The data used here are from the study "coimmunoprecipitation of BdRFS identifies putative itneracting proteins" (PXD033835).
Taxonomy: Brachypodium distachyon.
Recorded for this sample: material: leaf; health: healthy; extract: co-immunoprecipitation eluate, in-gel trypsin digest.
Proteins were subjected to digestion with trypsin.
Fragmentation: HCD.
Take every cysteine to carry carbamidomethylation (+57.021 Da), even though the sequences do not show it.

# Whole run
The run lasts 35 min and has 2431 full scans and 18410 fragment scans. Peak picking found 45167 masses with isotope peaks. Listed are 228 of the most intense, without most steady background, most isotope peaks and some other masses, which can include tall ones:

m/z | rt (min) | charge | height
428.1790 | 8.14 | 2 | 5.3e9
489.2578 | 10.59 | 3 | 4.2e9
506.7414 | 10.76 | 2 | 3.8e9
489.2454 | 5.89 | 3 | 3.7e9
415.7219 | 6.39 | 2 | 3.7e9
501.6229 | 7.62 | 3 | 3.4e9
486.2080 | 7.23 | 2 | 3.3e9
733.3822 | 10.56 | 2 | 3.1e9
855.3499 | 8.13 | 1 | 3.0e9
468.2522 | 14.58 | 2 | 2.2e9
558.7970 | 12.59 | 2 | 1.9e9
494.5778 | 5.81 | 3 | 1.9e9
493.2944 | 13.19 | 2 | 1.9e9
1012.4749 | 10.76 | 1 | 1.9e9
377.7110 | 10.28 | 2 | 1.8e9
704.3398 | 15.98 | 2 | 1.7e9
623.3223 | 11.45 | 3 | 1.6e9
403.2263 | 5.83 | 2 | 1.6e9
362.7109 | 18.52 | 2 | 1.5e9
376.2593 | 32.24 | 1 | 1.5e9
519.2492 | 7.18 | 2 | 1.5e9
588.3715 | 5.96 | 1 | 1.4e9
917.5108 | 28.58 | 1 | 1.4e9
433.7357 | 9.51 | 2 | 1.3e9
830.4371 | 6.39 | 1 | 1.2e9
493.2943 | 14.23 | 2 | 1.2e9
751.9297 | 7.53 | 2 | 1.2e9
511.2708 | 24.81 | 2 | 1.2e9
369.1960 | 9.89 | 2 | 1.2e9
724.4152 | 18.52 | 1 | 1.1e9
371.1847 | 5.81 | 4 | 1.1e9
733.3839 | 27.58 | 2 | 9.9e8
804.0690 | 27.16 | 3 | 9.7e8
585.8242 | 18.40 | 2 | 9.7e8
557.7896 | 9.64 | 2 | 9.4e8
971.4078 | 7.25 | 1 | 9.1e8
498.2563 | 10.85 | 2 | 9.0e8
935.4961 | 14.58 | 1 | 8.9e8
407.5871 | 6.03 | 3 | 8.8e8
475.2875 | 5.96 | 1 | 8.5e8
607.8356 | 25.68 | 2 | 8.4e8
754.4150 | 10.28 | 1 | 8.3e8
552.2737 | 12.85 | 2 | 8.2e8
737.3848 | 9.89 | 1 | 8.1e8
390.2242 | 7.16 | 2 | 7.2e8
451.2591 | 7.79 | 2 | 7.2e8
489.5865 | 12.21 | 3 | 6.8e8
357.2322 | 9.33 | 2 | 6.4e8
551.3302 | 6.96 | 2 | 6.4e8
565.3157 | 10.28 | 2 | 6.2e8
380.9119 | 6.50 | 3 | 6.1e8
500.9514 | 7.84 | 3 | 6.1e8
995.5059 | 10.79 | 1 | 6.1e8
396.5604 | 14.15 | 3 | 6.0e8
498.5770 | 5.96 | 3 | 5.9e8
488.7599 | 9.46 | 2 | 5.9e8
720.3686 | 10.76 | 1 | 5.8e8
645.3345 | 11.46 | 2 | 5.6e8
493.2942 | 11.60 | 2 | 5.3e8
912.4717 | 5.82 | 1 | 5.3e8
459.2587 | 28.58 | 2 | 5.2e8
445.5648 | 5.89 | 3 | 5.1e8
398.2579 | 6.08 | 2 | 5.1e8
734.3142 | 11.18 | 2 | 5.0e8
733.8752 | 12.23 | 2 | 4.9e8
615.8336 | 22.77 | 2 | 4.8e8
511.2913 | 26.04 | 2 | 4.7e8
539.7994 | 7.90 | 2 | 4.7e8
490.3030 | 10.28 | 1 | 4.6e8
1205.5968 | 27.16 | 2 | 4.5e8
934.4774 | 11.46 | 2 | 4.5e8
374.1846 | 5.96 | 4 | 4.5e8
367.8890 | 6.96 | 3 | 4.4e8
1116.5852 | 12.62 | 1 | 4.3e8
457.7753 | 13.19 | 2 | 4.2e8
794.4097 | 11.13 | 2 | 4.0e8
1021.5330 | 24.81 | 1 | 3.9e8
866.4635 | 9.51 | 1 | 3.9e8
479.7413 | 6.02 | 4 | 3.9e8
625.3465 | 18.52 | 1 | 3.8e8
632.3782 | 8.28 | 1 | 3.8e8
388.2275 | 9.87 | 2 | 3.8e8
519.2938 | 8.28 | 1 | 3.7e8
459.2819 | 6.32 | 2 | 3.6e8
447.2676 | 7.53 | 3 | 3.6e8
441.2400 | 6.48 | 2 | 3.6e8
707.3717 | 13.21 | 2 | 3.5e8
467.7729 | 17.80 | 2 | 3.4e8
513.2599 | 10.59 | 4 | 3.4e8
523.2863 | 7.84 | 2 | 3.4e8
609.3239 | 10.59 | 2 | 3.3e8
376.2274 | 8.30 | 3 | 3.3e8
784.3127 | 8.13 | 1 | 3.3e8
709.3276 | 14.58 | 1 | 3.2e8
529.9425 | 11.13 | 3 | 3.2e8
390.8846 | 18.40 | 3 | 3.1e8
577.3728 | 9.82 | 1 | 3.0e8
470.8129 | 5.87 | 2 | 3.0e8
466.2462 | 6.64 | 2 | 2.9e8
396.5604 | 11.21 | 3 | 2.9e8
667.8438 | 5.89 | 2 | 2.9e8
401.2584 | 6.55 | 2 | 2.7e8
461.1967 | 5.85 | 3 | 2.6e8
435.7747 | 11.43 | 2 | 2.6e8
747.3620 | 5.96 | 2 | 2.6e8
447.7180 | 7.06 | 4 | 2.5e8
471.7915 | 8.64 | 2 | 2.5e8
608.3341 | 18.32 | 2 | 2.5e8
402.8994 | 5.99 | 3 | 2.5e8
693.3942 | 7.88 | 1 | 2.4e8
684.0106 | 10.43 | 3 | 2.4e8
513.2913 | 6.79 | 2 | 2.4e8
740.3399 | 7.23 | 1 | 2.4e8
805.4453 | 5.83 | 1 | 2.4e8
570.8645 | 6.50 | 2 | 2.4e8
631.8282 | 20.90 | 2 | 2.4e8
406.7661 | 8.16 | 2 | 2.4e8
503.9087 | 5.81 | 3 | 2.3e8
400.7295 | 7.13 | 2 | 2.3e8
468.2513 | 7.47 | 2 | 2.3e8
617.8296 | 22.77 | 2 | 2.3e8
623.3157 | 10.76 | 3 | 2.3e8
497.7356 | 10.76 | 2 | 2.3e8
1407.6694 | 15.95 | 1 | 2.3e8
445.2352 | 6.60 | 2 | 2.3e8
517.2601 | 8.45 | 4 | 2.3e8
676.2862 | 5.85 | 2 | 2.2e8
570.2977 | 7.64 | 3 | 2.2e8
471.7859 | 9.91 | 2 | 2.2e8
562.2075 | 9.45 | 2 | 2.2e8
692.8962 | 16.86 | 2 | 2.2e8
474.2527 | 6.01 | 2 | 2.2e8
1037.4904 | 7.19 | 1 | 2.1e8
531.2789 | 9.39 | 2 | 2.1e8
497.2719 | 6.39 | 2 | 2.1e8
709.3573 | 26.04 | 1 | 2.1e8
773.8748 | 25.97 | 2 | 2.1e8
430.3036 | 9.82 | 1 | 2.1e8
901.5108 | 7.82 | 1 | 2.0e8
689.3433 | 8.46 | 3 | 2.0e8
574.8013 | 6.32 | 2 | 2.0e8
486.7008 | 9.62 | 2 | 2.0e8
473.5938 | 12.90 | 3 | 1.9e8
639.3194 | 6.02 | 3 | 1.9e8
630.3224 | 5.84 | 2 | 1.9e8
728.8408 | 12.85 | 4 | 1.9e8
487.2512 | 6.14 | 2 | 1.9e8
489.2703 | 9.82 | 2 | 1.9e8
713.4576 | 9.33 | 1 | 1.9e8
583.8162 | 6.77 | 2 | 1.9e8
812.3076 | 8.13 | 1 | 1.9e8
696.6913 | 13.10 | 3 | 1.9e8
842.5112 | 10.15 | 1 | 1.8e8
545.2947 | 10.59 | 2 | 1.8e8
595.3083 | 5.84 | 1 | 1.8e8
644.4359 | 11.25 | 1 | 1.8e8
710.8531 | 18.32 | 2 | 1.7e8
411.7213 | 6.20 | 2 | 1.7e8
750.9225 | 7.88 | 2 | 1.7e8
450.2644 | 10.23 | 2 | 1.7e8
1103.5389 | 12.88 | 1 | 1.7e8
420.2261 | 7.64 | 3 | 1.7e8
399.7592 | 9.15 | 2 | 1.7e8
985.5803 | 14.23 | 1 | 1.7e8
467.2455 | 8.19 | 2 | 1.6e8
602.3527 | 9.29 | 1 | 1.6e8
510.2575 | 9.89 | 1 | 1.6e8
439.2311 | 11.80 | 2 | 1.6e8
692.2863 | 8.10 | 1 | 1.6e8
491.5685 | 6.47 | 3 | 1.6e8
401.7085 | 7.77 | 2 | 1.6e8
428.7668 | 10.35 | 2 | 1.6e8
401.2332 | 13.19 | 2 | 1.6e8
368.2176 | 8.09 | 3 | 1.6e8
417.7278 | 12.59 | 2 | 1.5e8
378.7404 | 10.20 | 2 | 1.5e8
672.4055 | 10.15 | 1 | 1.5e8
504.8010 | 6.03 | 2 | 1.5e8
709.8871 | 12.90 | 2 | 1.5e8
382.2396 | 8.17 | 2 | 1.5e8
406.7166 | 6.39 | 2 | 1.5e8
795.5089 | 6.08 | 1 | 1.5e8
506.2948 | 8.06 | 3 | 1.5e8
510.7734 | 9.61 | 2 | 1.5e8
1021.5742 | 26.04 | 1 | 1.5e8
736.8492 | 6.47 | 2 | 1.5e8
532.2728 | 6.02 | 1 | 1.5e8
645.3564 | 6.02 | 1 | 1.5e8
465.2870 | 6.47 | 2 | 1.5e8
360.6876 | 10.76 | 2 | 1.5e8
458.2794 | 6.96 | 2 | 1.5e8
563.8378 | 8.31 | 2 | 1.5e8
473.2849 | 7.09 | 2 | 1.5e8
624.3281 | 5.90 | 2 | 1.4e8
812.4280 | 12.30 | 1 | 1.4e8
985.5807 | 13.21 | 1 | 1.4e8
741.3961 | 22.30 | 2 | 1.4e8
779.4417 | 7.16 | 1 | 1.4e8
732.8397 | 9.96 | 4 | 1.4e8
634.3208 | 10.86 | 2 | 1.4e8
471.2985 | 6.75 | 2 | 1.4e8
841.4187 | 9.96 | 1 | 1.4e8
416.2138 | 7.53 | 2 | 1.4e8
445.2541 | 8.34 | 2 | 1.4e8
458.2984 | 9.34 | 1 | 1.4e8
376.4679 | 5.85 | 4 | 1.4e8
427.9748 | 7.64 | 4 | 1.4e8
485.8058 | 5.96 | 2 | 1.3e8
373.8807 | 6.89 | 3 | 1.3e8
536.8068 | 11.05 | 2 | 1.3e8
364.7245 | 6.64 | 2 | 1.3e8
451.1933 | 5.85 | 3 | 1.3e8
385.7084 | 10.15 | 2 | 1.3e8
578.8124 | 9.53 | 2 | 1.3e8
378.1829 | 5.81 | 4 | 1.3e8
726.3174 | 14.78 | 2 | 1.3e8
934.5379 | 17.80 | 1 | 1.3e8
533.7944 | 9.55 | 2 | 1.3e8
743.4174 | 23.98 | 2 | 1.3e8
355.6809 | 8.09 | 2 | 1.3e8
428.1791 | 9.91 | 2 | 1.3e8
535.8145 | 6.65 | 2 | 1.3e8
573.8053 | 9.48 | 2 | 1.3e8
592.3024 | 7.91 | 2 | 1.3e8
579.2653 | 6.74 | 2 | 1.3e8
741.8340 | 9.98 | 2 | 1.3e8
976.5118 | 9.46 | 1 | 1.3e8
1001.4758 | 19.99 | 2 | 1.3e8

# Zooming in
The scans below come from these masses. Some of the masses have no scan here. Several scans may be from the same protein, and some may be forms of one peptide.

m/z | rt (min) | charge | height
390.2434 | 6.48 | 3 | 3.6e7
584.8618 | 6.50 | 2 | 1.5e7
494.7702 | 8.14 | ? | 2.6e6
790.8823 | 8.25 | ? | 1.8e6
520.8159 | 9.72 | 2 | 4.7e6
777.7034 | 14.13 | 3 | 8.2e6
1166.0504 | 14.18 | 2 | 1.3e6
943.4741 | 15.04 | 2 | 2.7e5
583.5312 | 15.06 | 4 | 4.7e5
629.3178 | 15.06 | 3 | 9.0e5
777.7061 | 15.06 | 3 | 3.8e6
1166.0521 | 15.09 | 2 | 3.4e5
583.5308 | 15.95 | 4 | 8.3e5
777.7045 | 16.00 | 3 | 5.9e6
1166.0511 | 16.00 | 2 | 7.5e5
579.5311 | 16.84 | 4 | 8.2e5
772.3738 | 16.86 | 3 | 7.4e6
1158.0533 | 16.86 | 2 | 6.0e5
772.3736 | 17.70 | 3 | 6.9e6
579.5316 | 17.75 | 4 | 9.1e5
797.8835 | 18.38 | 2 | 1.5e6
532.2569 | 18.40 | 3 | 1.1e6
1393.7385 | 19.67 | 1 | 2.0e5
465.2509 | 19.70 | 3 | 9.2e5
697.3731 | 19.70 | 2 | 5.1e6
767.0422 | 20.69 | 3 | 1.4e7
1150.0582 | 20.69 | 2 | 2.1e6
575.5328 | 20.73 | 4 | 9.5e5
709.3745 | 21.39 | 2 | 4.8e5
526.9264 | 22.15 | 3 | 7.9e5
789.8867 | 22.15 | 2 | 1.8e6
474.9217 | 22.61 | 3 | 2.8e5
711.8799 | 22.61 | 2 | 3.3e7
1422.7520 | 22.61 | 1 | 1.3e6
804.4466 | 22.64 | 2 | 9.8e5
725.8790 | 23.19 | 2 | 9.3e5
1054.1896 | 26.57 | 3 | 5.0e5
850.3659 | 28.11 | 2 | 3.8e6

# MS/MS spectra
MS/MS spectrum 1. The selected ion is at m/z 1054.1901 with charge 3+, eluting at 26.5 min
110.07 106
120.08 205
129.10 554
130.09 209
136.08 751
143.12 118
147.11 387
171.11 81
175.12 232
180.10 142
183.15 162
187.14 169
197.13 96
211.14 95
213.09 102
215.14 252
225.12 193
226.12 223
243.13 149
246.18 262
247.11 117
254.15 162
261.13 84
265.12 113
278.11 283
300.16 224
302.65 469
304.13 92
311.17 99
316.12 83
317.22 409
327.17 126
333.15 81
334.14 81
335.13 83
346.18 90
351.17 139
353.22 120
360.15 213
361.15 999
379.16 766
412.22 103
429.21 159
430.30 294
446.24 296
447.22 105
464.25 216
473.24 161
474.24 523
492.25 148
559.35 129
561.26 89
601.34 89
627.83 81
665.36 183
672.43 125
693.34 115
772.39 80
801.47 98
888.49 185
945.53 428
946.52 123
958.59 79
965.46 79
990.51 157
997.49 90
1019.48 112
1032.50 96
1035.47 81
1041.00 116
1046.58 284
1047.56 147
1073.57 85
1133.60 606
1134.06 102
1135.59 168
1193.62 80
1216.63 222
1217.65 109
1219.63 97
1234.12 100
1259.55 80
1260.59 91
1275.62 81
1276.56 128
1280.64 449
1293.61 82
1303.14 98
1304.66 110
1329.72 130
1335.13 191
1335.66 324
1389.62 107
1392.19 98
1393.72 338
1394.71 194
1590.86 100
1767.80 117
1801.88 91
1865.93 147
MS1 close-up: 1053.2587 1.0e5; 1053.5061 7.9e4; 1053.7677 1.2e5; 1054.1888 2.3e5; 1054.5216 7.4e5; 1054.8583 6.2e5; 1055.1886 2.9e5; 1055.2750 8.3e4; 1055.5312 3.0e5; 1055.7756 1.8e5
Peptide matches:
* GGYTISDNSTGNKPDFIIM(+15.99)STGSELEIAVK, 99%
Marked peaks:
b4-H2O: 361.15
b4: 379.16
imm. Y: 136.08
y11: 1133.60
y1-H2O: 129.10
b5-H2O: 474.24
y12: 1280.64
y9: 945.53
y3: 317.22
y1: 147.11
y13: 1393.72
y4: 430.30
y10: 1046.58
b3: 278.11
y2: 246.18
internal TI: 215.14
a5: 464.25
internal PDF: 360.15
y1-NH3: 130.09
imm. F: 120.08
internal EL-H2O: 225.12
y8: 888.49
internal TI-CO: 187.14
internal PDFI: 473.24
internal EL: 243.13
b5: 492.25
a4: 351.17
y13-CH4SO: 1329.72
y5: 559.35
y6: 672.43
internal AV-CO: 143.12
b17: 1767.80
internal YT-H2O: 247.11
internal YT: 265.12
internal PD: 213.09
y23++: 1234.12
y7: 801.47
internal TI-H2O: 197.13
b6-H2O: 561.26
internal IM(+15.99): 261.13
internal AV: 171.11

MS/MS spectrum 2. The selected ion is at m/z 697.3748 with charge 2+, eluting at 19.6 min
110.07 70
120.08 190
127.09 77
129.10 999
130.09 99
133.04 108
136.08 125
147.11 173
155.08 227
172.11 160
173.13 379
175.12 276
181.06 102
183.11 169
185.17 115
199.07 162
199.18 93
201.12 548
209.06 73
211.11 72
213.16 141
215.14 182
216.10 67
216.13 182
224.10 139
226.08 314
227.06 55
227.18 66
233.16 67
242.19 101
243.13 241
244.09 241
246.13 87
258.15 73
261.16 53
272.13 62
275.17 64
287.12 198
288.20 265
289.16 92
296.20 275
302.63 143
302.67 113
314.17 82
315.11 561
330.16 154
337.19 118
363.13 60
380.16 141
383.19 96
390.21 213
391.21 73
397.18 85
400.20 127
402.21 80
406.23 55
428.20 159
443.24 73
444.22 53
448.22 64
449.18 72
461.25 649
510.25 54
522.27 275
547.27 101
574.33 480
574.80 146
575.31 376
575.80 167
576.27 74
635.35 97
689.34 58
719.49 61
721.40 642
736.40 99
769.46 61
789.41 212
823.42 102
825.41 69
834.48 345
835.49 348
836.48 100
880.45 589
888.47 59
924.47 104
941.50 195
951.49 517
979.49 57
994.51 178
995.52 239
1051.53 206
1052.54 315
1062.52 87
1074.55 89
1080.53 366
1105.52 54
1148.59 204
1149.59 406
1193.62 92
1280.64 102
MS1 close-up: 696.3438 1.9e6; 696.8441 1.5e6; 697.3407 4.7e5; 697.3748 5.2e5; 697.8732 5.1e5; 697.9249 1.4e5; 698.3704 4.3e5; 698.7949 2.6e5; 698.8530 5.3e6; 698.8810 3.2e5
Peptide matches:
* ISIEAGSTLGW(+3.99)QK, 85%
* other, 15%
Marked peaks:
y1-H2O: 129.10
y8: 880.45
b2: 201.12
y9: 951.49
a2: 173.13
y10: 1080.53
b3-H2O: 296.20
y4: 522.27
y1: 147.11
b2-H2O: 183.11
internal SIE: 330.16
y7: 823.42
y12: 1280.64
y6: 736.40
y1-NH3: 130.09
y5: 635.35
y11: 1193.62
y10-H2O: 1062.52
internal IEA: 314.17
b4: 443.24
y2-NH3: 258.15
internal AGS: 216.10
y2: 275.17
y3-NH3: 448.22

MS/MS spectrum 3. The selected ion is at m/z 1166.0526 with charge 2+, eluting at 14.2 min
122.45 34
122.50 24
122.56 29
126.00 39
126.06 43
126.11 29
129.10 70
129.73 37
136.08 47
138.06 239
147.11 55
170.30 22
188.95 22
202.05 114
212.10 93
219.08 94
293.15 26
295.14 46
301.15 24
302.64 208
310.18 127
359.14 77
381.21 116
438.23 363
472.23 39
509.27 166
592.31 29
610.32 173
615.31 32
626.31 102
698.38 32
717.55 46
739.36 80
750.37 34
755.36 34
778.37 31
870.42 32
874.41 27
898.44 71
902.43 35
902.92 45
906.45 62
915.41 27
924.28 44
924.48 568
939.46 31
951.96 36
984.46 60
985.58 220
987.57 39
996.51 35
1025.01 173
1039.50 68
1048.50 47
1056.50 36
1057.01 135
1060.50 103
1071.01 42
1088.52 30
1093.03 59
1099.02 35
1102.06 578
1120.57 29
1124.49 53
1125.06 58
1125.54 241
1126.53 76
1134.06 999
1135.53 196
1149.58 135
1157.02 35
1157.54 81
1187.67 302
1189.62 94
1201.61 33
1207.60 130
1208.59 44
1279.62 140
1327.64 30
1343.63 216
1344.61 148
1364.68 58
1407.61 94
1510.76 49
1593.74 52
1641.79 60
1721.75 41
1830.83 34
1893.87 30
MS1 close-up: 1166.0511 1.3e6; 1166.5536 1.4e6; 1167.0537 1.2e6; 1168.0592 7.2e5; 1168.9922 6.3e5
Peptide matches:
* AM(+15.99)PNM(+15.99)LMFRPADGKETAGAYK, 85%
* AM(+15.99)PNMLM(+15.99)FRPADGKETAGAYK, 10%
The fragments leave the site open.
Marked peaks for the leading candidate:
p-CH4SO++: 1134.06
y9: 924.48
y4: 438.23
b12-CH4SO: 1343.63
y6: 610.32
y19-CH4SO++: 1025.01
y5: 509.27
y19++: 1057.01
y12: 1207.60
y2: 310.18
y3: 381.21
b12: 1407.61
b2: 219.08
p-NH3++: 1157.54
y7: 739.36
internal M(+15.99)PN: 359.14
y1-H2O: 129.10
y10: 1039.50
y9-H2O: 906.45
y15: 1641.79
y1: 147.11
b9: 1124.49
y14: 1510.76
y19-NH3++: 1048.50
imm. Y: 136.08
b16-H2O++: 902.92
b15: 1721.75
internal PNM(+15.99)L: 472.23
b17: 1893.87
y6-H2O: 592.31
y2-NH3: 293.15
internal DGK: 301.15

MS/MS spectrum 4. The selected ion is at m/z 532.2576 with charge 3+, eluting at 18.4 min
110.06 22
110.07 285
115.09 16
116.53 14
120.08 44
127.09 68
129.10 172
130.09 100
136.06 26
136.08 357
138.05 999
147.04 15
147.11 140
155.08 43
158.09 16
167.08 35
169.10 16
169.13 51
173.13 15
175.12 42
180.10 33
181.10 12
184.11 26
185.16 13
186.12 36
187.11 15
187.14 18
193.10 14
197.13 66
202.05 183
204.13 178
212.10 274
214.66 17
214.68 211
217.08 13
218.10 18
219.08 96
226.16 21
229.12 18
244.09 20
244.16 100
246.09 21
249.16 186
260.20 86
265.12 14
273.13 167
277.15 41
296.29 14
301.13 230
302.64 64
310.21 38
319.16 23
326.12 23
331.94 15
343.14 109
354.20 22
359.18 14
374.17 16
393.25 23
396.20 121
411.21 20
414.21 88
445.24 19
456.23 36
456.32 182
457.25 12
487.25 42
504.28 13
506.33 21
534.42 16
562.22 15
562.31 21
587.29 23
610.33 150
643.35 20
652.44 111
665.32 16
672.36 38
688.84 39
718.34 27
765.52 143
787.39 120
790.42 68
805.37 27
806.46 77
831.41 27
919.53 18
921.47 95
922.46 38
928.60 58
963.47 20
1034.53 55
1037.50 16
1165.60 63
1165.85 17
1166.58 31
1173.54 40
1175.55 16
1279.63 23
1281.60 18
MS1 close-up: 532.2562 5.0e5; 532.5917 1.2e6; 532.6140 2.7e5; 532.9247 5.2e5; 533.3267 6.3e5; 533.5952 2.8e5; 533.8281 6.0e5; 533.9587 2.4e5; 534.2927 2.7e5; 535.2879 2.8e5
Compared with scan 3, the neutral mass is about 736.34 Da lighter. Shared peaks include that scan's b2 and y1. Moved by the same mass, divided by the ion's charge: that scan's y19++ to 688.84 (y12++ here).
Peptide matches:
* AM(+15.99)PNMLMFRPADGK, 90%
Marked peaks:
y2: 204.13
y1-H2O: 129.10
y1: 147.11
y1-NH3: 130.09
b2: 219.08
y8: 921.47
y7: 790.42
y10: 1165.60
y9: 1034.53
imm. F: 120.08
b2-CH4SO: 155.08
y5: 487.25
y12++: 688.84
y2-H2O: 186.12
y11: 1279.63
y3: 319.16
y6: 643.35
y2-NH3: 187.11

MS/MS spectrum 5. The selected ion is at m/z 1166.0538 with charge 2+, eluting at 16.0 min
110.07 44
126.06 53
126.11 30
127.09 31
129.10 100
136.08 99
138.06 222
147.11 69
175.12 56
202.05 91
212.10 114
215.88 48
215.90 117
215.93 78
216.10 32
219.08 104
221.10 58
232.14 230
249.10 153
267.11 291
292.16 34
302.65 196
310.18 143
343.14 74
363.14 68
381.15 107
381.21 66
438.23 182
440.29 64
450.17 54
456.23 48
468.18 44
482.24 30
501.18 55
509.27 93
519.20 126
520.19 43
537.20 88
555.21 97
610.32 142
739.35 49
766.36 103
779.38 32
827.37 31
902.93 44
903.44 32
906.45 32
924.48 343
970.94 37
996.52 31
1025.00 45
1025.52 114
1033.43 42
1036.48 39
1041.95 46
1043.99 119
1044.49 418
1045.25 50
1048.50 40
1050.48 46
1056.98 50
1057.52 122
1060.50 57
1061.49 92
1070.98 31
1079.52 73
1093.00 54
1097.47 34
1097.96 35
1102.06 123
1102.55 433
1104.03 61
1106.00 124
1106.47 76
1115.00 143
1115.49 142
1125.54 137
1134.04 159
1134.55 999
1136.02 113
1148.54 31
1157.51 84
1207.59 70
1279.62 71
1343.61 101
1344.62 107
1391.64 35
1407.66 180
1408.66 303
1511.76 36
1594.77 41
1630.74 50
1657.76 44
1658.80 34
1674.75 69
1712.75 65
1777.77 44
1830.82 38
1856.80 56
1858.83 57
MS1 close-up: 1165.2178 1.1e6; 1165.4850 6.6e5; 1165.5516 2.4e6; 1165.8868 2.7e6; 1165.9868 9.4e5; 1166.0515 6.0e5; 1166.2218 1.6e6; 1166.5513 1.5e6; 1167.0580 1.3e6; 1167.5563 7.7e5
Same precursor as scan 3, but 2 min later. A modification may sit on another residue here, which would move the fragments between the two sites. Shared peaks include scan 3's y2, y3, y4, y5, y6, y7, y9 and y12.
Peptide matches:
* AM(+15.99)PNMLM(+15.99)FRPADGKETAGAYK, 60%
* AM(+15.99)PNM(+15.99)LMFRPADGKETAGAYK, 35%
The fragments leave the site open.
Marked peaks for the leading candidate:
y9: 924.48
y4: 438.23
y2: 310.18
y6: 610.32
b12-CH4SO 13C: 1344.62
b2: 219.08
b12-CH4SO: 1343.61
y1-H2O: 129.10
imm. Y: 136.08
y5: 509.27
y12: 1207.59
y1: 147.11
y3: 381.21
b20++: 1093.00
y7: 739.35
y19-NH3++: 1048.50
y2-H2O: 292.16

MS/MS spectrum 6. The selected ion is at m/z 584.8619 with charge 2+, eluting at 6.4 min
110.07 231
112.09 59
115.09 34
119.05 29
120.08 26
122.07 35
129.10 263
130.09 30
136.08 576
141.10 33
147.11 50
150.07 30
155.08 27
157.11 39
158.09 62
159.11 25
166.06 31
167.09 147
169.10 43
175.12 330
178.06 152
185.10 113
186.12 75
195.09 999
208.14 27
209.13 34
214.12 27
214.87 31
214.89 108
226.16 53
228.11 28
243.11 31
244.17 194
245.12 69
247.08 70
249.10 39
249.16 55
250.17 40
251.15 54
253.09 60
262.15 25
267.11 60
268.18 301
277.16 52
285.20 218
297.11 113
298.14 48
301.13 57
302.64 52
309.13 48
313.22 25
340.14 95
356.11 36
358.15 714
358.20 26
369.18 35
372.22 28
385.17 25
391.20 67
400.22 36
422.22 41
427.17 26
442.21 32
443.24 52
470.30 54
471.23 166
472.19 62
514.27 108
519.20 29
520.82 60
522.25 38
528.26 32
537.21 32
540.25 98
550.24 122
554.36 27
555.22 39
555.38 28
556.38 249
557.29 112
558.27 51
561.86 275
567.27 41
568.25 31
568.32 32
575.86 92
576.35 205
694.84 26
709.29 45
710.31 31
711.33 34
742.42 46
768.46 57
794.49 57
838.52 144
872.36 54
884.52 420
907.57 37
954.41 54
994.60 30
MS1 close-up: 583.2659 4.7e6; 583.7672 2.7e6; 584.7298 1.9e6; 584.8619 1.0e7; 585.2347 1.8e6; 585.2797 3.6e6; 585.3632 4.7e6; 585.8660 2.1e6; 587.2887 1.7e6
Peptide matches:
* KRPS(+27.99)ILALSR, 85%
* other, 15%
Marked peaks:
y8: 884.52
y1: 175.12
b2-NH3: 268.18
b2: 285.20
p-NH3++: 576.35
p-H2O++: 575.86
y2-NH3: 245.12
y1-NH3: 158.09
y9++: 520.82
imm. R-NH3: 112.09
b7: 794.49
y1-H2O: 157.11
b8: 907.57
b9: 994.60
y2: 262.15

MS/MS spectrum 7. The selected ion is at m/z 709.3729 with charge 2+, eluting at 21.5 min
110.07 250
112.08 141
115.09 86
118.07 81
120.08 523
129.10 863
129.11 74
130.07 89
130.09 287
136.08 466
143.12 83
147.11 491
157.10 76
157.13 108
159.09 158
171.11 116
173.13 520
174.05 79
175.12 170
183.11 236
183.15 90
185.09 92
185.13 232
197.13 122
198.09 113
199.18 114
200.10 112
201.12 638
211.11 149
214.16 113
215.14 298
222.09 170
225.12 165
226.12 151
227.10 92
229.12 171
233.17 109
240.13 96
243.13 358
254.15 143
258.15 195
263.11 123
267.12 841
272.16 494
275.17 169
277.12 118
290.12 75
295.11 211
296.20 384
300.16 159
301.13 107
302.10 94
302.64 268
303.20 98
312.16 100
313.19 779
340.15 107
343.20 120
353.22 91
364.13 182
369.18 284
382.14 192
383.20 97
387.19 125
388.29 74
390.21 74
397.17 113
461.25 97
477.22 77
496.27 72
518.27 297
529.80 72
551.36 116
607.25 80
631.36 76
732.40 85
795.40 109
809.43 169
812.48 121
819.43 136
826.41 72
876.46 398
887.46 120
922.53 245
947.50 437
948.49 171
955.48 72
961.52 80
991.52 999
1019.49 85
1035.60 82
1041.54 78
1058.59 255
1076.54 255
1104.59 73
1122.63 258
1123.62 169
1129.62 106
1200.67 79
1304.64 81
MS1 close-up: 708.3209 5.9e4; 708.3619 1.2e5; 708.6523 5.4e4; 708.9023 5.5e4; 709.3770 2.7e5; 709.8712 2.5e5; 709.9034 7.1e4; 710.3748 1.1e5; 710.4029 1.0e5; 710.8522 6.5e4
Relative to scan 2, the neutral mass is about 24.00 Da heavier. The peaks in common include scan 2's y1 and y2. Shifted by that mass: scan 2's y12 to 1304.64.
Peptide matches:
* IS(+27.99)IEAGSTLGWQK, 80%
* other, 20%
Marked peaks:
y1-H2O: 129.10
a2: 201.12
internal TLG: 272.16
y1: 147.11
y9: 947.50
y8: 876.46
y4: 518.27
y1-NH3: 130.09
y10: 1076.54
y2-NH3: 258.15
b2: 229.12
y2: 275.17
imm. W: 159.09
b2-H2O: 211.11
internal TLG-H2O: 254.15
y7: 819.43
y3: 461.25
y6: 732.40
y12: 1304.64
y5: 631.36

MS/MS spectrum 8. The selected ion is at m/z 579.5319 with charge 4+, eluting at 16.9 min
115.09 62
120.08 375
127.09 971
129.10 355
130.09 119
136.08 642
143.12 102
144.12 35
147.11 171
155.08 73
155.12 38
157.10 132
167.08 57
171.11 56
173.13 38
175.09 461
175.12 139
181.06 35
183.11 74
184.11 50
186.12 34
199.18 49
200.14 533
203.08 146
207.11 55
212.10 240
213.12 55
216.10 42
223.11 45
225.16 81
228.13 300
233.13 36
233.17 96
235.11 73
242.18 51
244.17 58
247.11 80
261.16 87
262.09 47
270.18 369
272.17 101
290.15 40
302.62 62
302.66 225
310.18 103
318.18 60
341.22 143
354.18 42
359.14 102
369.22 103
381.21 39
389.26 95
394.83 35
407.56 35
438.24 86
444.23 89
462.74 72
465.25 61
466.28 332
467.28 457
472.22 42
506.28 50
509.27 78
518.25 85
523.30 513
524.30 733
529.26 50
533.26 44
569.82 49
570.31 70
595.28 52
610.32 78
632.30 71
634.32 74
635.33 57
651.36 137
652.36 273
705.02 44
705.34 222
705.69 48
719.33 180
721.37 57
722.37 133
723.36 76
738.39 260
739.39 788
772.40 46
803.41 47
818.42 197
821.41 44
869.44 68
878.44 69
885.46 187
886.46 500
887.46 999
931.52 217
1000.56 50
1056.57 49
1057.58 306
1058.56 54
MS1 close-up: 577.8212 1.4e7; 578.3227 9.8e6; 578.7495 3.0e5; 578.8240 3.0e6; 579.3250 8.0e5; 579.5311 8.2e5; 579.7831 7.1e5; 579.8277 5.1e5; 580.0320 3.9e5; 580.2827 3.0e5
Against scan 3, the neutral mass is about 15.99 Da lighter. Recurring here: scan 3's y1, y2, y3, y4, y5 and y6. Moved by the same mass: scan 3's b2 to 203.08.
Peptide matches:
* AMPNM(+15.99)LMFRPADGKETAGAYK, 75%
* AMPNMLM(+15.99)FRPADGKETAGAYK, 15%
* other, 10%
The fragments leave the site open.
Marked peaks for the leading candidate:
imm. Y: 136.08
a2: 175.09
imm. F: 120.08
y1-H2O: 129.10
y1: 147.11
b2: 203.08
y1-NH3: 130.09
y2: 310.18
y4: 438.24
y5: 509.27
y6: 610.32
y9++: 462.74
y16-NH3++: 869.44
y19+++: 705.02
y15++: 821.41
y3: 381.21

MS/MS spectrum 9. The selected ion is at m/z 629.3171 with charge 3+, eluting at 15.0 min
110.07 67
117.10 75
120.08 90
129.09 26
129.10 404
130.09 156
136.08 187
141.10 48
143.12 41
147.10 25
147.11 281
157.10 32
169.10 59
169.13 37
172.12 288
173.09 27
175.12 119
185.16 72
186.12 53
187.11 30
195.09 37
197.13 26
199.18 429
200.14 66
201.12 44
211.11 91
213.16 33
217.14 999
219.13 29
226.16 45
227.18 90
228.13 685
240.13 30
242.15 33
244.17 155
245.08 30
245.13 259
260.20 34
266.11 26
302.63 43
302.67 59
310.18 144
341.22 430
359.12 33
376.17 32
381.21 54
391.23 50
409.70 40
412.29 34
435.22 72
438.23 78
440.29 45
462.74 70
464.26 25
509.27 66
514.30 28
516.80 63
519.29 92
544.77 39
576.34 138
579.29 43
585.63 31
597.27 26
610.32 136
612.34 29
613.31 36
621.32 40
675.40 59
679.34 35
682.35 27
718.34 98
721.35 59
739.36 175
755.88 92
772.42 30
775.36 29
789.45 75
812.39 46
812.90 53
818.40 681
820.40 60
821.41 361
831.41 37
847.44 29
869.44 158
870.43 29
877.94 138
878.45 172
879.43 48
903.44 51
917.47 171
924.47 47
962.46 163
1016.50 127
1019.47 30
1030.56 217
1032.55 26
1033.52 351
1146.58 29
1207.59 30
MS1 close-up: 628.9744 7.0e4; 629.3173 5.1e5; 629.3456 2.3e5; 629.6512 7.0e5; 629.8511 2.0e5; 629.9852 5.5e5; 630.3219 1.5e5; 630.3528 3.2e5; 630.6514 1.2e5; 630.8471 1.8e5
Against scan 3, this peptide measures about 445.16 Da lighter. Shared peaks include that scan's y2, y3, y4, y5, y6, y7, y9 and y12. Shifted by that mass: scan 3's b9 to 679.34 (b5 here), b12 to 962.46 (b8 here).
Peptide matches:
* MLMFRPADGKETAGAYK, 99%
Marked peaks:
a2: 217.14
y1-H2O: 129.10
y15++: 821.41
y1: 147.11
b2: 245.13
imm. Y: 136.08
y7: 739.36
y16++ 13C: 878.45
b8: 962.46
y16-NH3++: 869.44
y1-NH3: 130.09
y2: 310.18
y16++: 877.94
y6: 610.32
y14++: 755.88
y4-NH3++: 211.11
imm. F: 120.08
y4: 438.23
internal MFR: 435.22
y9++: 462.74
y5: 509.27
y7-H2O: 721.35
y3: 381.21
y15-NH3++: 812.90
y9: 924.47
y15-H2O++: 812.39
b5: 679.34
b3: 376.17
y16+++: 585.63
y12: 1207.59
b9: 1019.47
b7: 847.44
b16++: 870.43
y13++: 682.35

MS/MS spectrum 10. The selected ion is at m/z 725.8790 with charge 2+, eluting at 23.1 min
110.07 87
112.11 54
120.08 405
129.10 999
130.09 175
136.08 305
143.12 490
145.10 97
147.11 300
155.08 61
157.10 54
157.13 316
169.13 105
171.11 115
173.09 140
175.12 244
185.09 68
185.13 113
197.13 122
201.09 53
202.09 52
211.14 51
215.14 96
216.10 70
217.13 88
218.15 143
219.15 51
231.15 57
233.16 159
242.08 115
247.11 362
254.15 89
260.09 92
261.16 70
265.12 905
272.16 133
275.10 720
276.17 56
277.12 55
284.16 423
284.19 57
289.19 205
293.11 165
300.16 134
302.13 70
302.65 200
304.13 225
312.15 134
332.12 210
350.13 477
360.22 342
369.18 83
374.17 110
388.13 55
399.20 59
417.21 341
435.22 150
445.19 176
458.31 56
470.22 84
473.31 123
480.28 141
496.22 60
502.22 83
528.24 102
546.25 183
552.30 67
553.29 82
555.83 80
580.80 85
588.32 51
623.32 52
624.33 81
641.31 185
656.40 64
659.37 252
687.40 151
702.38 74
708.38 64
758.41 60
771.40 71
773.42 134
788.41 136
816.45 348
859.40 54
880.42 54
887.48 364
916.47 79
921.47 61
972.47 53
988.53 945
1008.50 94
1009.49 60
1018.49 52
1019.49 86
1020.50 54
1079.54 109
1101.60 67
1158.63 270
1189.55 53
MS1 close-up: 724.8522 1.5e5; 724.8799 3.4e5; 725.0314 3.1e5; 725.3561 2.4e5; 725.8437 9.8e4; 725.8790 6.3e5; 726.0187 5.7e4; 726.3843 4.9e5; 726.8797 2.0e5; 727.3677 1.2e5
Peptide matches:
* EYGITAES(+27.99)VIAAAK, 90%
Marked peaks:
y1-H2O: 129.10
y10: 988.53
a2: 265.12
b2-H2O: 275.10
b3: 350.13
y9: 887.48
y8: 816.45
y4: 360.22
imm. Y: 136.08
y1: 147.11
y12: 1158.63
b3-H2O: 332.12
y3: 289.19
b5-H2O: 546.25
y1-NH3: 130.09
b2: 293.11
y7: 687.40
internal YGIT: 435.22
y2: 218.15
y3-NH3: 272.16
y5: 473.31
internal TAE: 302.13

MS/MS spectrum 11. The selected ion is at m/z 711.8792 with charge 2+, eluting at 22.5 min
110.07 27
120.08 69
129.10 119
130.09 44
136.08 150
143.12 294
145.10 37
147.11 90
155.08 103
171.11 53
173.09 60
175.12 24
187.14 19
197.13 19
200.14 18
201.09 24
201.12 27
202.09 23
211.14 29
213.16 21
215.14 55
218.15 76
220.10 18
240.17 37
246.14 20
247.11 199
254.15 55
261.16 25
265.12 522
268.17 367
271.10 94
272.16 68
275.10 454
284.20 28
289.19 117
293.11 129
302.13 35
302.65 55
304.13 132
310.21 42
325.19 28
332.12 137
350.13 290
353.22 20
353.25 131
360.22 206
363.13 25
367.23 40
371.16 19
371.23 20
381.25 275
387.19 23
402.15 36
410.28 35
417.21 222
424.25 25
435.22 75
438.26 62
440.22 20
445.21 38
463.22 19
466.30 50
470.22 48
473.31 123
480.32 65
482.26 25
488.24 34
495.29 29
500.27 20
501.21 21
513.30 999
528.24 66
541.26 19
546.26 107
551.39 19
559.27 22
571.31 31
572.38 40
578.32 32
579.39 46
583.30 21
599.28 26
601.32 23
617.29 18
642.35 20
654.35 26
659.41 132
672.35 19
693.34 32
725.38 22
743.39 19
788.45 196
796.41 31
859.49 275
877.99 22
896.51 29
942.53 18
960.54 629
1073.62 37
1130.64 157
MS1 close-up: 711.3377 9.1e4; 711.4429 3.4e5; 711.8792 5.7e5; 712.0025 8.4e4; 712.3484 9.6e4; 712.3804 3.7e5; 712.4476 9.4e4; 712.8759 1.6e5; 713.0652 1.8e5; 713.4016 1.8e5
Relative to scan 10, this peptide measures about 28.00 Da lighter. Shared peaks include scan 10's b2, b3, y1, y2, y3, y4 and y5. Moved by the same mass: scan 10's y7 to 659.41, y8 to 788.45, y9 to 859.49, y10 to 960.54, y12 to 1130.64.
Peptide matches:
* EYGITAESVIAAAK, 99%
Marked peaks:
y10: 960.54
a2: 265.12
b2-H2O: 275.10
internal GI-CO: 143.12
b3: 350.13
y9: 859.49
y4: 360.22
y8: 788.45
y12: 1130.64
imm. Y: 136.08
b3-H2O: 332.12
y7: 659.41
b2: 293.11
y5: 473.31
y1-H2O: 129.10
y3: 289.19
b5-H2O: 546.26
internal TA-H2O: 155.08
y1: 147.11
y2: 218.15
a4: 435.22
y3-NH3: 272.16
internal TA: 173.09
internal IT: 215.14
internal GI: 171.11
y1-NH3: 130.09
y6: 572.38
b4-H2O: 445.21
y11: 1073.62
internal TA-CO: 145.10
internal TAE: 302.13
internal VIA: 284.20
y2-NH3: 201.12
internal AE: 201.09
internal AESV: 387.19
internal VI: 213.16
internal SVIA: 371.23
internal IT-CO: 187.14
b4: 463.22
internal IT-H2O: 197.13
y10-H2O: 942.53
y2-H2O: 200.14
b6-H2O: 617.29

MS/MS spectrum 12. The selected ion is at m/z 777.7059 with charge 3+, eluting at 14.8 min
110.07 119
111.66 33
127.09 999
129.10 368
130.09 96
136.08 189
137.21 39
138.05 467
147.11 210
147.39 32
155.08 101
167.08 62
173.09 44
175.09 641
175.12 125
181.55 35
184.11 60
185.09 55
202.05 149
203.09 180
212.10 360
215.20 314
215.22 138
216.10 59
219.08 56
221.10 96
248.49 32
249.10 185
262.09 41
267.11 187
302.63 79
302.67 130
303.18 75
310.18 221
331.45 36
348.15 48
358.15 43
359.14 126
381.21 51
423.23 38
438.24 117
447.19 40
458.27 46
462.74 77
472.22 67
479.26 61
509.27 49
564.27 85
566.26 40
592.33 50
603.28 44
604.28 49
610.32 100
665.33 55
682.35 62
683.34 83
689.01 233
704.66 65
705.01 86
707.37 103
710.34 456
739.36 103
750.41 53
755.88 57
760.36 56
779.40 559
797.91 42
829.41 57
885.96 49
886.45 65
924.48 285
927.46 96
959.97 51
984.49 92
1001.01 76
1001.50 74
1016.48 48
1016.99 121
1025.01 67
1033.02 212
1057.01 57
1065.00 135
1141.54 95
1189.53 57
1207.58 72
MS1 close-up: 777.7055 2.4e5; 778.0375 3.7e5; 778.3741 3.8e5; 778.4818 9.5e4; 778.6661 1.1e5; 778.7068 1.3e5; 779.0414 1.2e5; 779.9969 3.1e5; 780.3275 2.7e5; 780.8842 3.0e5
The same neutral mass as scan 3, at another charge. A modification may sit on another residue here, which would move the fragments between the two sites. Recurring here: scan 3's y2, y3, y4, y5, y6, y7, y9 and y12.
Peptide matches:
* AMPNM(+15.99)LM(+15.99)FRPADGKETAGAYK, 90%
* AM(+15.99)PNMLM(+15.99)FRPADGKETAGAYK, 5%
The fragments leave the site open.
Marked peaks for the leading candidate:
a2: 175.09
y19+++: 710.34
y1-H2O: 129.10
y9: 924.48
y2: 310.18
y19-CH4SO++: 1033.02
y1: 147.11
imm. Y: 136.08
b2: 203.09
y19++: 1065.00
internal PNM(+15.99): 359.14
y4: 438.24
y7: 739.36
y6: 610.32
y1-NH3: 130.09
y18-CH4SO++: 984.49
y9++: 462.74
y12: 1207.58
internal PNM(+15.99)L: 472.22
y16++ 13C: 886.45
y13++: 682.35
y14++: 755.88
y15++: 829.41
y3: 381.21
y5: 509.27
y16++: 885.96
y18++: 1016.48

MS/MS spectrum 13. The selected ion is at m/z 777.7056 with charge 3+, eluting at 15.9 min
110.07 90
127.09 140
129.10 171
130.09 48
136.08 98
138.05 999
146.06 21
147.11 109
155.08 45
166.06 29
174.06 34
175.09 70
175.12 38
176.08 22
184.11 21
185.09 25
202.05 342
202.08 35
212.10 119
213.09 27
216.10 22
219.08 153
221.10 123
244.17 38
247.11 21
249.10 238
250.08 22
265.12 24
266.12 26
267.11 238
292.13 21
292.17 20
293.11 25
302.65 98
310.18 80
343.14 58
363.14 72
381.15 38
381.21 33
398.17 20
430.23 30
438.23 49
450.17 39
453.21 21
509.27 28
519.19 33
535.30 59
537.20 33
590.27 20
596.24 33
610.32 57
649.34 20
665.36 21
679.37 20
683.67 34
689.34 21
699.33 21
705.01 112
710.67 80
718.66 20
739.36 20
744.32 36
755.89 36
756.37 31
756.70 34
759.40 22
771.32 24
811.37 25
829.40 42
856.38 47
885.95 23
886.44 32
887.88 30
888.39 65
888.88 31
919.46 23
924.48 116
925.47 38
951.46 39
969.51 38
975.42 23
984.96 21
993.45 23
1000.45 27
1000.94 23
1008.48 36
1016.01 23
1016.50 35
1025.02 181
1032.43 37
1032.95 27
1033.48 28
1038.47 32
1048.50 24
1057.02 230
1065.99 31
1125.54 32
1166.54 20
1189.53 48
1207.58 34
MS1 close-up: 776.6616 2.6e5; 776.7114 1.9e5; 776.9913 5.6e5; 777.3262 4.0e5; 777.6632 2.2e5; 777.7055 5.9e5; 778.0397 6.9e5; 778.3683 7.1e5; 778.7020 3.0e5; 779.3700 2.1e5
The same precursor as scan 12. A modification may sit on another residue here, which would move the fragments between the two sites. Recurring here: scan 12's y5, y6, y7, y9, y12, y14++, y15++ and y16++.
Peptide matches:
* AM(+15.99)PNMLM(+15.99)FRPADGKETAGAYK, 98%
Marked peaks:
y19++: 1057.02
y19-CH4SO++: 1025.02
y1-H2O: 129.10
b2: 219.08
y9: 924.48
y19+++: 705.01
y1: 147.11
imm. Y: 136.08
y2: 310.18
y6: 610.32
y4: 438.23
y1-NH3: 130.09
b2-CH4SO: 155.08
y15++: 829.40
y17++: 951.46
y18++: 1008.48
y14++: 755.89
y12: 1207.58
y3: 381.21
p-CH4SO+++: 756.37
y5: 509.27
y19-NH3++: 1048.50
y16++: 885.95
y2-H2O: 292.17
y7: 739.36

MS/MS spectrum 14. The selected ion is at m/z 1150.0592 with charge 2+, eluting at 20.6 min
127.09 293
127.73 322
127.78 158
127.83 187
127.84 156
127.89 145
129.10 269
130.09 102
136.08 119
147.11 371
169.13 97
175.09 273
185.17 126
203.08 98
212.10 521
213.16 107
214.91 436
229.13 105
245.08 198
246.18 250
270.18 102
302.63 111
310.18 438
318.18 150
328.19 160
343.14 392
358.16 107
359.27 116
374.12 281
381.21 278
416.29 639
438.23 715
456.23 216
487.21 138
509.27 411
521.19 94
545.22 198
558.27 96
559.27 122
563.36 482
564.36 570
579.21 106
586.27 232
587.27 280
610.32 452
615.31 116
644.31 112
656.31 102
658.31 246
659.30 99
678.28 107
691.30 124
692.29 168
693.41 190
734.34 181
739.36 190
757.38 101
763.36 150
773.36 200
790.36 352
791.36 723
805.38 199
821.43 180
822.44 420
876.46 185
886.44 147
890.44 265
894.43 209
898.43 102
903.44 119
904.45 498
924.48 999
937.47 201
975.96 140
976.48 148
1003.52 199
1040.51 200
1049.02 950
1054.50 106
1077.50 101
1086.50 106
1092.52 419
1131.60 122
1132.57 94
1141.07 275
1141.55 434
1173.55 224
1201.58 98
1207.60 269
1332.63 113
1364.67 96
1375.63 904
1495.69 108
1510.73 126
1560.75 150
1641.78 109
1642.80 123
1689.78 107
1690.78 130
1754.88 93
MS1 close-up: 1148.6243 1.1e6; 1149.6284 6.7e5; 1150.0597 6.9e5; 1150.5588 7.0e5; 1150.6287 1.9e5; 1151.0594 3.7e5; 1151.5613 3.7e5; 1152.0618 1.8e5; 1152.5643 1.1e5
Compared with scan 3, this peptide measures about 31.99 Da lighter. The peaks in common include scan 3's y2, y3, y4, y5, y6, y7, y9 and y12. Moved by the same mass: that scan's b9 to 1092.52, b12 to 1375.63, b15 to 1689.78.
Peptide matches:
* AMPNMLMFRPADGKETAGAYK, 99%
Marked peaks:
y9: 924.48
y19++: 1049.02
b12: 1375.63
y4: 438.23
y6: 610.32
y2: 310.18
p-NH3++: 1141.55
b9: 1092.52
y5: 509.27
internal MPN: 343.14
y1: 147.11
internal PNMLM: 587.27
y3: 381.21
a2: 175.09
y1-H2O: 129.10
y12: 1207.60
b6: 658.31
internal PNML: 456.23
y19-NH3++: 1040.51
b5: 545.22
y7: 739.36
internal PNMLMF: 734.34
b14: 1560.75
b15 13C: 1690.78
imm. Y: 136.08
b15: 1689.78
y1-NH3: 130.09
b2: 203.08
y16: 1754.88

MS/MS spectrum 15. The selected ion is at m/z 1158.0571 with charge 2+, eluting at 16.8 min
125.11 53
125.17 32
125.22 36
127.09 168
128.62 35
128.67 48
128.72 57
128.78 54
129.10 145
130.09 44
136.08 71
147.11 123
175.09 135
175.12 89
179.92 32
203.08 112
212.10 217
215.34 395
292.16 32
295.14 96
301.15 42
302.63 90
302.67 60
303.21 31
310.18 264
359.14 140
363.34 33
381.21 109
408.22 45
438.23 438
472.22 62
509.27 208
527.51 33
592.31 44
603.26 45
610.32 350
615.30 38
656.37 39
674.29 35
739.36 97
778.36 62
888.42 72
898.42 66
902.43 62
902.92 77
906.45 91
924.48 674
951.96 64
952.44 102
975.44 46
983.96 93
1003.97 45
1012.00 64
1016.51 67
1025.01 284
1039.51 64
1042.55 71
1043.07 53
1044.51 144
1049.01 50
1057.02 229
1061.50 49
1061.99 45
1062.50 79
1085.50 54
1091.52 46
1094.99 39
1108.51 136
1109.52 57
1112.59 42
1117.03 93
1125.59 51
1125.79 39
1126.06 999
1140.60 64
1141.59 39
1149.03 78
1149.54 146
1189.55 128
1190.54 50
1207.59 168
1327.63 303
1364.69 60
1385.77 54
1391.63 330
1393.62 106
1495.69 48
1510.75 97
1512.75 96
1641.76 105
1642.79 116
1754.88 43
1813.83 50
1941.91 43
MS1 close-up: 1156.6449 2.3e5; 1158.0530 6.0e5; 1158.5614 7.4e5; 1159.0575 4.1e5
Compared with scan 3, the neutral mass is about 15.99 Da lighter. Recurring here: that scan's y5, y6, y7, y9, y10, y12, y14 and y19++. Shifted by that mass: that scan's b2 to 203.08, b9 to 1108.51, b12 to 1391.63.
Peptide matches:
* AMPNM(+15.99)LMFRPADGKETAGAYK, 95%
Marked peaks:
y9: 924.48
y4: 438.23
y6: 610.32
b12: 1391.63
b12-CH4SO: 1327.63
y19-CH4SO++: 1025.01
y2: 310.18
y19++: 1057.02
y5: 509.27
y12: 1207.59
p-NH3++: 1149.54
y1-H2O: 129.10
b9-CH4SO: 1044.51
internal PNM(+15.99): 359.14
b9: 1108.51
a2: 175.09
y1: 147.11
b2: 203.08
y3: 381.21
y7: 739.36
y14: 1510.75
b14-CH4SO: 1512.75
imm. Y: 136.08
y10: 1039.51
internal PNM(+15.99)L: 472.22
y6-H2O: 592.31
y1-NH3: 130.09
y16: 1754.88
b6: 674.29
y2-H2O: 292.16

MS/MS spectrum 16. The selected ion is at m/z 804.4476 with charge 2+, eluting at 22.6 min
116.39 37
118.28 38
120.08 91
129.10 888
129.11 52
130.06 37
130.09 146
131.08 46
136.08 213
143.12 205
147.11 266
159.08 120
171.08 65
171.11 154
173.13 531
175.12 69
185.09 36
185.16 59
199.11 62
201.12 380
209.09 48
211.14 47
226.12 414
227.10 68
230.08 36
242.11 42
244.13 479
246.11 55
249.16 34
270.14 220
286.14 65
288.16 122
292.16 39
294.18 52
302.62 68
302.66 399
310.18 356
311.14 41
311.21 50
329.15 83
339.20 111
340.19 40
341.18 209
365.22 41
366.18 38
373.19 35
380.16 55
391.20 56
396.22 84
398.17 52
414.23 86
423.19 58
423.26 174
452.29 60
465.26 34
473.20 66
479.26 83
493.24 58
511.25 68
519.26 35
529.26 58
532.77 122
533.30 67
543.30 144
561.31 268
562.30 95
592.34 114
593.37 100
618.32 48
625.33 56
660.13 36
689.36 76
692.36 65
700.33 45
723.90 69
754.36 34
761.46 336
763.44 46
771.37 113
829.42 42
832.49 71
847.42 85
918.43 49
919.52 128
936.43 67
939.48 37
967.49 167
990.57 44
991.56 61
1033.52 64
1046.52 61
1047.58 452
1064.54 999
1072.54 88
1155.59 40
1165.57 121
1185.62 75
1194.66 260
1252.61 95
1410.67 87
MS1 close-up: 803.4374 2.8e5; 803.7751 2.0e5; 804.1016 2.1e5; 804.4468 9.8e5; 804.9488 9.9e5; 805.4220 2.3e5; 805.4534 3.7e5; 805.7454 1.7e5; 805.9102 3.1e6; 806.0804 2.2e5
Peptide matches:
* GIDKFGASAPAGIIYK, 99%
Marked peaks:
y1-H2O: 129.10
y11: 1047.58
internal PAG: 226.12
y2: 310.18
y7: 761.46
b5: 561.31
y1: 147.11
y12: 1194.66
imm. Y: 136.08
a2: 143.12
y3: 423.26
b2: 171.11
y1-NH3: 130.09
b5-H2O: 543.30
y9: 919.52
internal PAGI: 339.20
y5: 593.37
imm. F: 120.08
b12: 1072.54
b4: 414.23
b9: 847.42
b4-H2O: 396.22
b7: 689.36
b13: 1185.62
y8: 832.49
a5: 533.30
b3: 286.14
internal PAGII: 452.29
internal DKF: 391.20
b6: 618.32
y10: 990.57
b9-H2O: 829.42
y2-H2O: 292.16

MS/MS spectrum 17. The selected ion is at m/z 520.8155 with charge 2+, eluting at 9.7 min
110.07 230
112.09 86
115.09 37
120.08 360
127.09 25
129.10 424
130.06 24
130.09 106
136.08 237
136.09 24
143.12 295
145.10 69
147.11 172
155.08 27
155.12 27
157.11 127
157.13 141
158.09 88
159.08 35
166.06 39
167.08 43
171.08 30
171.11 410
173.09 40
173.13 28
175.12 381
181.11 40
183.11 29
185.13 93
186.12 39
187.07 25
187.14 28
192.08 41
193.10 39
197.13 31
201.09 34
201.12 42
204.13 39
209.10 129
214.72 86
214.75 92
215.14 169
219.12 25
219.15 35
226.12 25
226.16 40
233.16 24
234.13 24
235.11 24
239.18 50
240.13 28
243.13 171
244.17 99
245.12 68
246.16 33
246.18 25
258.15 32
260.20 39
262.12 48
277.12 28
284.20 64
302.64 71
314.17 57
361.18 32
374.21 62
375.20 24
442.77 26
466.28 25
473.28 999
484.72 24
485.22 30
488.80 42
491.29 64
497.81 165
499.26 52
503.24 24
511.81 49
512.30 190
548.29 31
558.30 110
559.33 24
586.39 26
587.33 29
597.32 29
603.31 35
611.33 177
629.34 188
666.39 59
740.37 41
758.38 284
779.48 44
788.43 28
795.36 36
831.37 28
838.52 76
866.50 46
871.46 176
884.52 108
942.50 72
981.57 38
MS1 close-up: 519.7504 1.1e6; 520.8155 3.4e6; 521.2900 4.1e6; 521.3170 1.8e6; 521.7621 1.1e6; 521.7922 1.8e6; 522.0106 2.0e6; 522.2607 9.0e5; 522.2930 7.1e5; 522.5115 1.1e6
Peptide matches:
* RPS(+27.99)ILALSR, 35%
* other, 65%
Marked peaks:
y1: 175.12
p-NH3++: 512.30
y1-H2O: 157.11
y8: 884.52
y1-NH3: 158.09
imm. R-NH3: 112.09
a8: 838.52
y2-NH3: 245.12
b6: 666.39
p-H2O++: 511.81
b8: 866.50
b7: 779.48
y8++: 442.77

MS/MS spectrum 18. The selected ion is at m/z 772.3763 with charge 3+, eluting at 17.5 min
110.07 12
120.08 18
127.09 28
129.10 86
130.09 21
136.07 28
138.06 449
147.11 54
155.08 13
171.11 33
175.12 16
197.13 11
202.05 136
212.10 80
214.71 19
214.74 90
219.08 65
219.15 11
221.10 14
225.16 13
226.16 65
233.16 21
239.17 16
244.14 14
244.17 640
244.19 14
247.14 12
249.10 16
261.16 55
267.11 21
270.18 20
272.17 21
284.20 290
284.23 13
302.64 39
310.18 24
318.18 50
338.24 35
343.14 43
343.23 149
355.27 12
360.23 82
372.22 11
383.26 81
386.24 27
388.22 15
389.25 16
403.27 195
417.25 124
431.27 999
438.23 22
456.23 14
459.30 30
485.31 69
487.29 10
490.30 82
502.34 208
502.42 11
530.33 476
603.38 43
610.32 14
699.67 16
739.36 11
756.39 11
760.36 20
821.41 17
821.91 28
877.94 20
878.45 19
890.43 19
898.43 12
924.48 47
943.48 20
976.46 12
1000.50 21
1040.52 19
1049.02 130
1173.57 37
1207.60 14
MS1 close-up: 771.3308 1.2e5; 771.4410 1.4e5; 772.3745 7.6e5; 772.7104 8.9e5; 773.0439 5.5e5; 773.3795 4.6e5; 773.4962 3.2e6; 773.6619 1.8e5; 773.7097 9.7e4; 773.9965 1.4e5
The same neutral mass as scan 15, at another charge. A modification may sit on another residue here, which would move the fragments between the two sites. Shared peaks include scan 15's y1, y2, y4, y6, y7, y9 and y12.
Peptide matches:
* AM(+15.99)PNMLMFRPADGKETAGAYK, 90%
Marked peaks:
y19++: 1049.02
y1-H2O: 129.10
b2: 219.08
y1: 147.11
y9: 924.48
y15++ 13C: 821.91
imm. Y: 136.07
y2: 310.18
y4: 438.23
y18++: 1000.50
y1-NH3: 130.09
y17++: 943.48
y16++: 877.94
imm. F: 120.08
y15++: 821.41
y6: 610.32
y12: 1207.60
b2-CH4SO: 155.08
y7: 739.36

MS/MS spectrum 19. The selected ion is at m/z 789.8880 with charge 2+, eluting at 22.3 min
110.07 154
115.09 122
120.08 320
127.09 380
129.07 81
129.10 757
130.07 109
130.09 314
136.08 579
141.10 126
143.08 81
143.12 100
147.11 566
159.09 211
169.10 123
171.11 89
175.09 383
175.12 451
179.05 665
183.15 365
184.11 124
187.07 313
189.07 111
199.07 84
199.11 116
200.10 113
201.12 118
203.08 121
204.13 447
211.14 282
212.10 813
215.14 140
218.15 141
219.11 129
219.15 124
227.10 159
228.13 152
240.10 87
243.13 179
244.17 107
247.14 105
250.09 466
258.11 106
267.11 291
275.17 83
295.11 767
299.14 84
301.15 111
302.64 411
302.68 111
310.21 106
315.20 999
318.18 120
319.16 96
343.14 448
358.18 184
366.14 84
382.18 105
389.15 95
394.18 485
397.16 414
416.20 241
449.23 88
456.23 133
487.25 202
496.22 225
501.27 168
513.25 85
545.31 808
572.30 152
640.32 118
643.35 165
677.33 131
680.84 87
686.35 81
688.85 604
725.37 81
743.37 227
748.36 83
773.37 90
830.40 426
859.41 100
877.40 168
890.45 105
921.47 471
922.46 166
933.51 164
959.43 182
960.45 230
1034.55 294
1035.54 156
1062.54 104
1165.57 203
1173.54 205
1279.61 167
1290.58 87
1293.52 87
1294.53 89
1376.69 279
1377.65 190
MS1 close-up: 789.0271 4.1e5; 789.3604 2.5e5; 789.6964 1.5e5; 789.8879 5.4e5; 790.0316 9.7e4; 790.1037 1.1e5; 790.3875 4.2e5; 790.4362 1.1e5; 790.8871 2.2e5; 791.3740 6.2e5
Compared with scan 4, the neutral mass is about 15.99 Da lighter. The peaks in common include scan 4's y2, y3, y5, y6, y8, y9, y11 and y12++. Moved by the same mass: scan 4's b2 to 203.08.
Peptide matches:
* AMPNMLMFRPADGK, 99%
Marked peaks:
y1-H2O: 129.10
y12++: 688.85
y1: 147.11
y8: 921.47
internal MPN: 343.14
y2: 204.13
b4-NH3: 397.16
a2: 175.09
imm. F: 120.08
y1-NH3: 130.09
y9: 1034.55
y12: 1376.69
y10: 1165.57
y5: 487.25
y11: 1279.61
y6: 643.35
internal PNML: 456.23
b2: 203.08
y11++: 640.32
y3-H2O: 301.15
y3: 319.16

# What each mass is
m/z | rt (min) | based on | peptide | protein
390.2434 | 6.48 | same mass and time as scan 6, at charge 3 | KRPS(+27.99)ILALSR | transketolase (I1H1V5)
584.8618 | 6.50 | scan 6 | KRPS(+27.99)ILALSR | transketolase (I1H1V5)
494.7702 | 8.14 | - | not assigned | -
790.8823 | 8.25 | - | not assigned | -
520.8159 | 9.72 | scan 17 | RPS(+27.99)ILALSR (only a guess) | transketolase (I1H1V5), if the peptide is right
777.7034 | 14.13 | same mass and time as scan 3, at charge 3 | AM(+15.99)PNM(+15.99)LMFRPADGKETAGAYK (site uncertain) | transketolase (I1H1V5)
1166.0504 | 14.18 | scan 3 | AM(+15.99)PNM(+15.99)LMFRPADGKETAGAYK (site uncertain) | transketolase (I1H1V5)
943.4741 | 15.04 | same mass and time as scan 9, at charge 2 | MLMFRPADGKETAGAYK | transketolase (I1H1V5)
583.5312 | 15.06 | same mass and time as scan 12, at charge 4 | AMPNM(+15.99)LM(+15.99)FRPADGKETAGAYK (site uncertain) | transketolase (I1H1V5)
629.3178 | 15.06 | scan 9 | MLMFRPADGKETAGAYK | transketolase (I1H1V5)
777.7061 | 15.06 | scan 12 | AMPNM(+15.99)LM(+15.99)FRPADGKETAGAYK (site uncertain) | transketolase (I1H1V5)
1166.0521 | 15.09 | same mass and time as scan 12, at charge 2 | AMPNM(+15.99)LM(+15.99)FRPADGKETAGAYK (site uncertain) | transketolase (I1H1V5)
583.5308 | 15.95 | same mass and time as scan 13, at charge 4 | AM(+15.99)PNMLM(+15.99)FRPADGKETAGAYK | transketolase (I1H1V5)
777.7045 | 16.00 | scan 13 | AM(+15.99)PNMLM(+15.99)FRPADGKETAGAYK | transketolase (I1H1V5)
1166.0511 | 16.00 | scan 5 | AM(+15.99)PNMLM(+15.99)FRPADGKETAGAYK (site uncertain) | transketolase (I1H1V5)
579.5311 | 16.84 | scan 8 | AMPNM(+15.99)LMFRPADGKETAGAYK (site uncertain) | transketolase (I1H1V5)
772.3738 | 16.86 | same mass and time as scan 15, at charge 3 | AMPNM(+15.99)LMFRPADGKETAGAYK | transketolase (I1H1V5)
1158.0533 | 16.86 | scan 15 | AMPNM(+15.99)LMFRPADGKETAGAYK | transketolase (I1H1V5)
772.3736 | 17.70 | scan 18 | AM(+15.99)PNMLMFRPADGKETAGAYK | transketolase (I1H1V5)
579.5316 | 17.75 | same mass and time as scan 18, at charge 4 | AM(+15.99)PNMLMFRPADGKETAGAYK | transketolase (I1H1V5)
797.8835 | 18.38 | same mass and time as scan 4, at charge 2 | AM(+15.99)PNMLMFRPADGK | transketolase (I1H1V5)
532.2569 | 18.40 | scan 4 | AM(+15.99)PNMLMFRPADGK | transketolase (I1H1V5)
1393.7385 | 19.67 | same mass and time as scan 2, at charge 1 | ISIEAGSTLGW(+3.99)QK | transketolase (I1H1V5)
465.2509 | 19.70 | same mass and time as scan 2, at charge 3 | ISIEAGSTLGW(+3.99)QK | transketolase (I1H1V5)
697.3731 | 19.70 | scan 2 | ISIEAGSTLGW(+3.99)QK | transketolase (I1H1V5)
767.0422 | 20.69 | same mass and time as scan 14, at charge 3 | AMPNMLMFRPADGKETAGAYK | transketolase (I1H1V5)
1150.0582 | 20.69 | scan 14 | AMPNMLMFRPADGKETAGAYK | transketolase (I1H1V5)
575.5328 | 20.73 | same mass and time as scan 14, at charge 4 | AMPNMLMFRPADGKETAGAYK | transketolase (I1H1V5)
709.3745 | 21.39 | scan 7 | IS(+27.99)IEAGSTLGWQK (uncertain) | transketolase (I1H1V5), if the peptide is right
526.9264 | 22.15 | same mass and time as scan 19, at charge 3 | AMPNMLMFRPADGK | transketolase (I1H1V5)
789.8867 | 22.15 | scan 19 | AMPNMLMFRPADGK | transketolase (I1H1V5)
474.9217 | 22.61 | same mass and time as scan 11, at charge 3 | EYGITAESVIAAAK | transketolase (I1H1V5)
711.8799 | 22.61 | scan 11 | EYGITAESVIAAAK | transketolase (I1H1V5)
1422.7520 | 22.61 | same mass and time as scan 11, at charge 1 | EYGITAESVIAAAK | transketolase (I1H1V5)
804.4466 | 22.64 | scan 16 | GIDKFGASAPAGIIYK | transketolase (I1H1V5)
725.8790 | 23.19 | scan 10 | EYGITAES(+27.99)VIAAAK | transketolase (I1H1V5)
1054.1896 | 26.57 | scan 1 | GGYTISDNSTGNKPDFIIM(+15.99)STGSELEIAVK | transketolase (I1H1V5)
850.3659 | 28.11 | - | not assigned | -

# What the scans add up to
- Scans 1, 2, 3, 4, 5, 6, 8, 9, 10, 11, 12, 13, 14, 15, 16, 18 and 19: 8 peptides of transketolase (LOC100837200, I1H1V5). These scans cover residues 563-583, 590-599, 616-645, 688-700 and 710-739 of its 741 residues. Scans 7 and 17 may belong here too.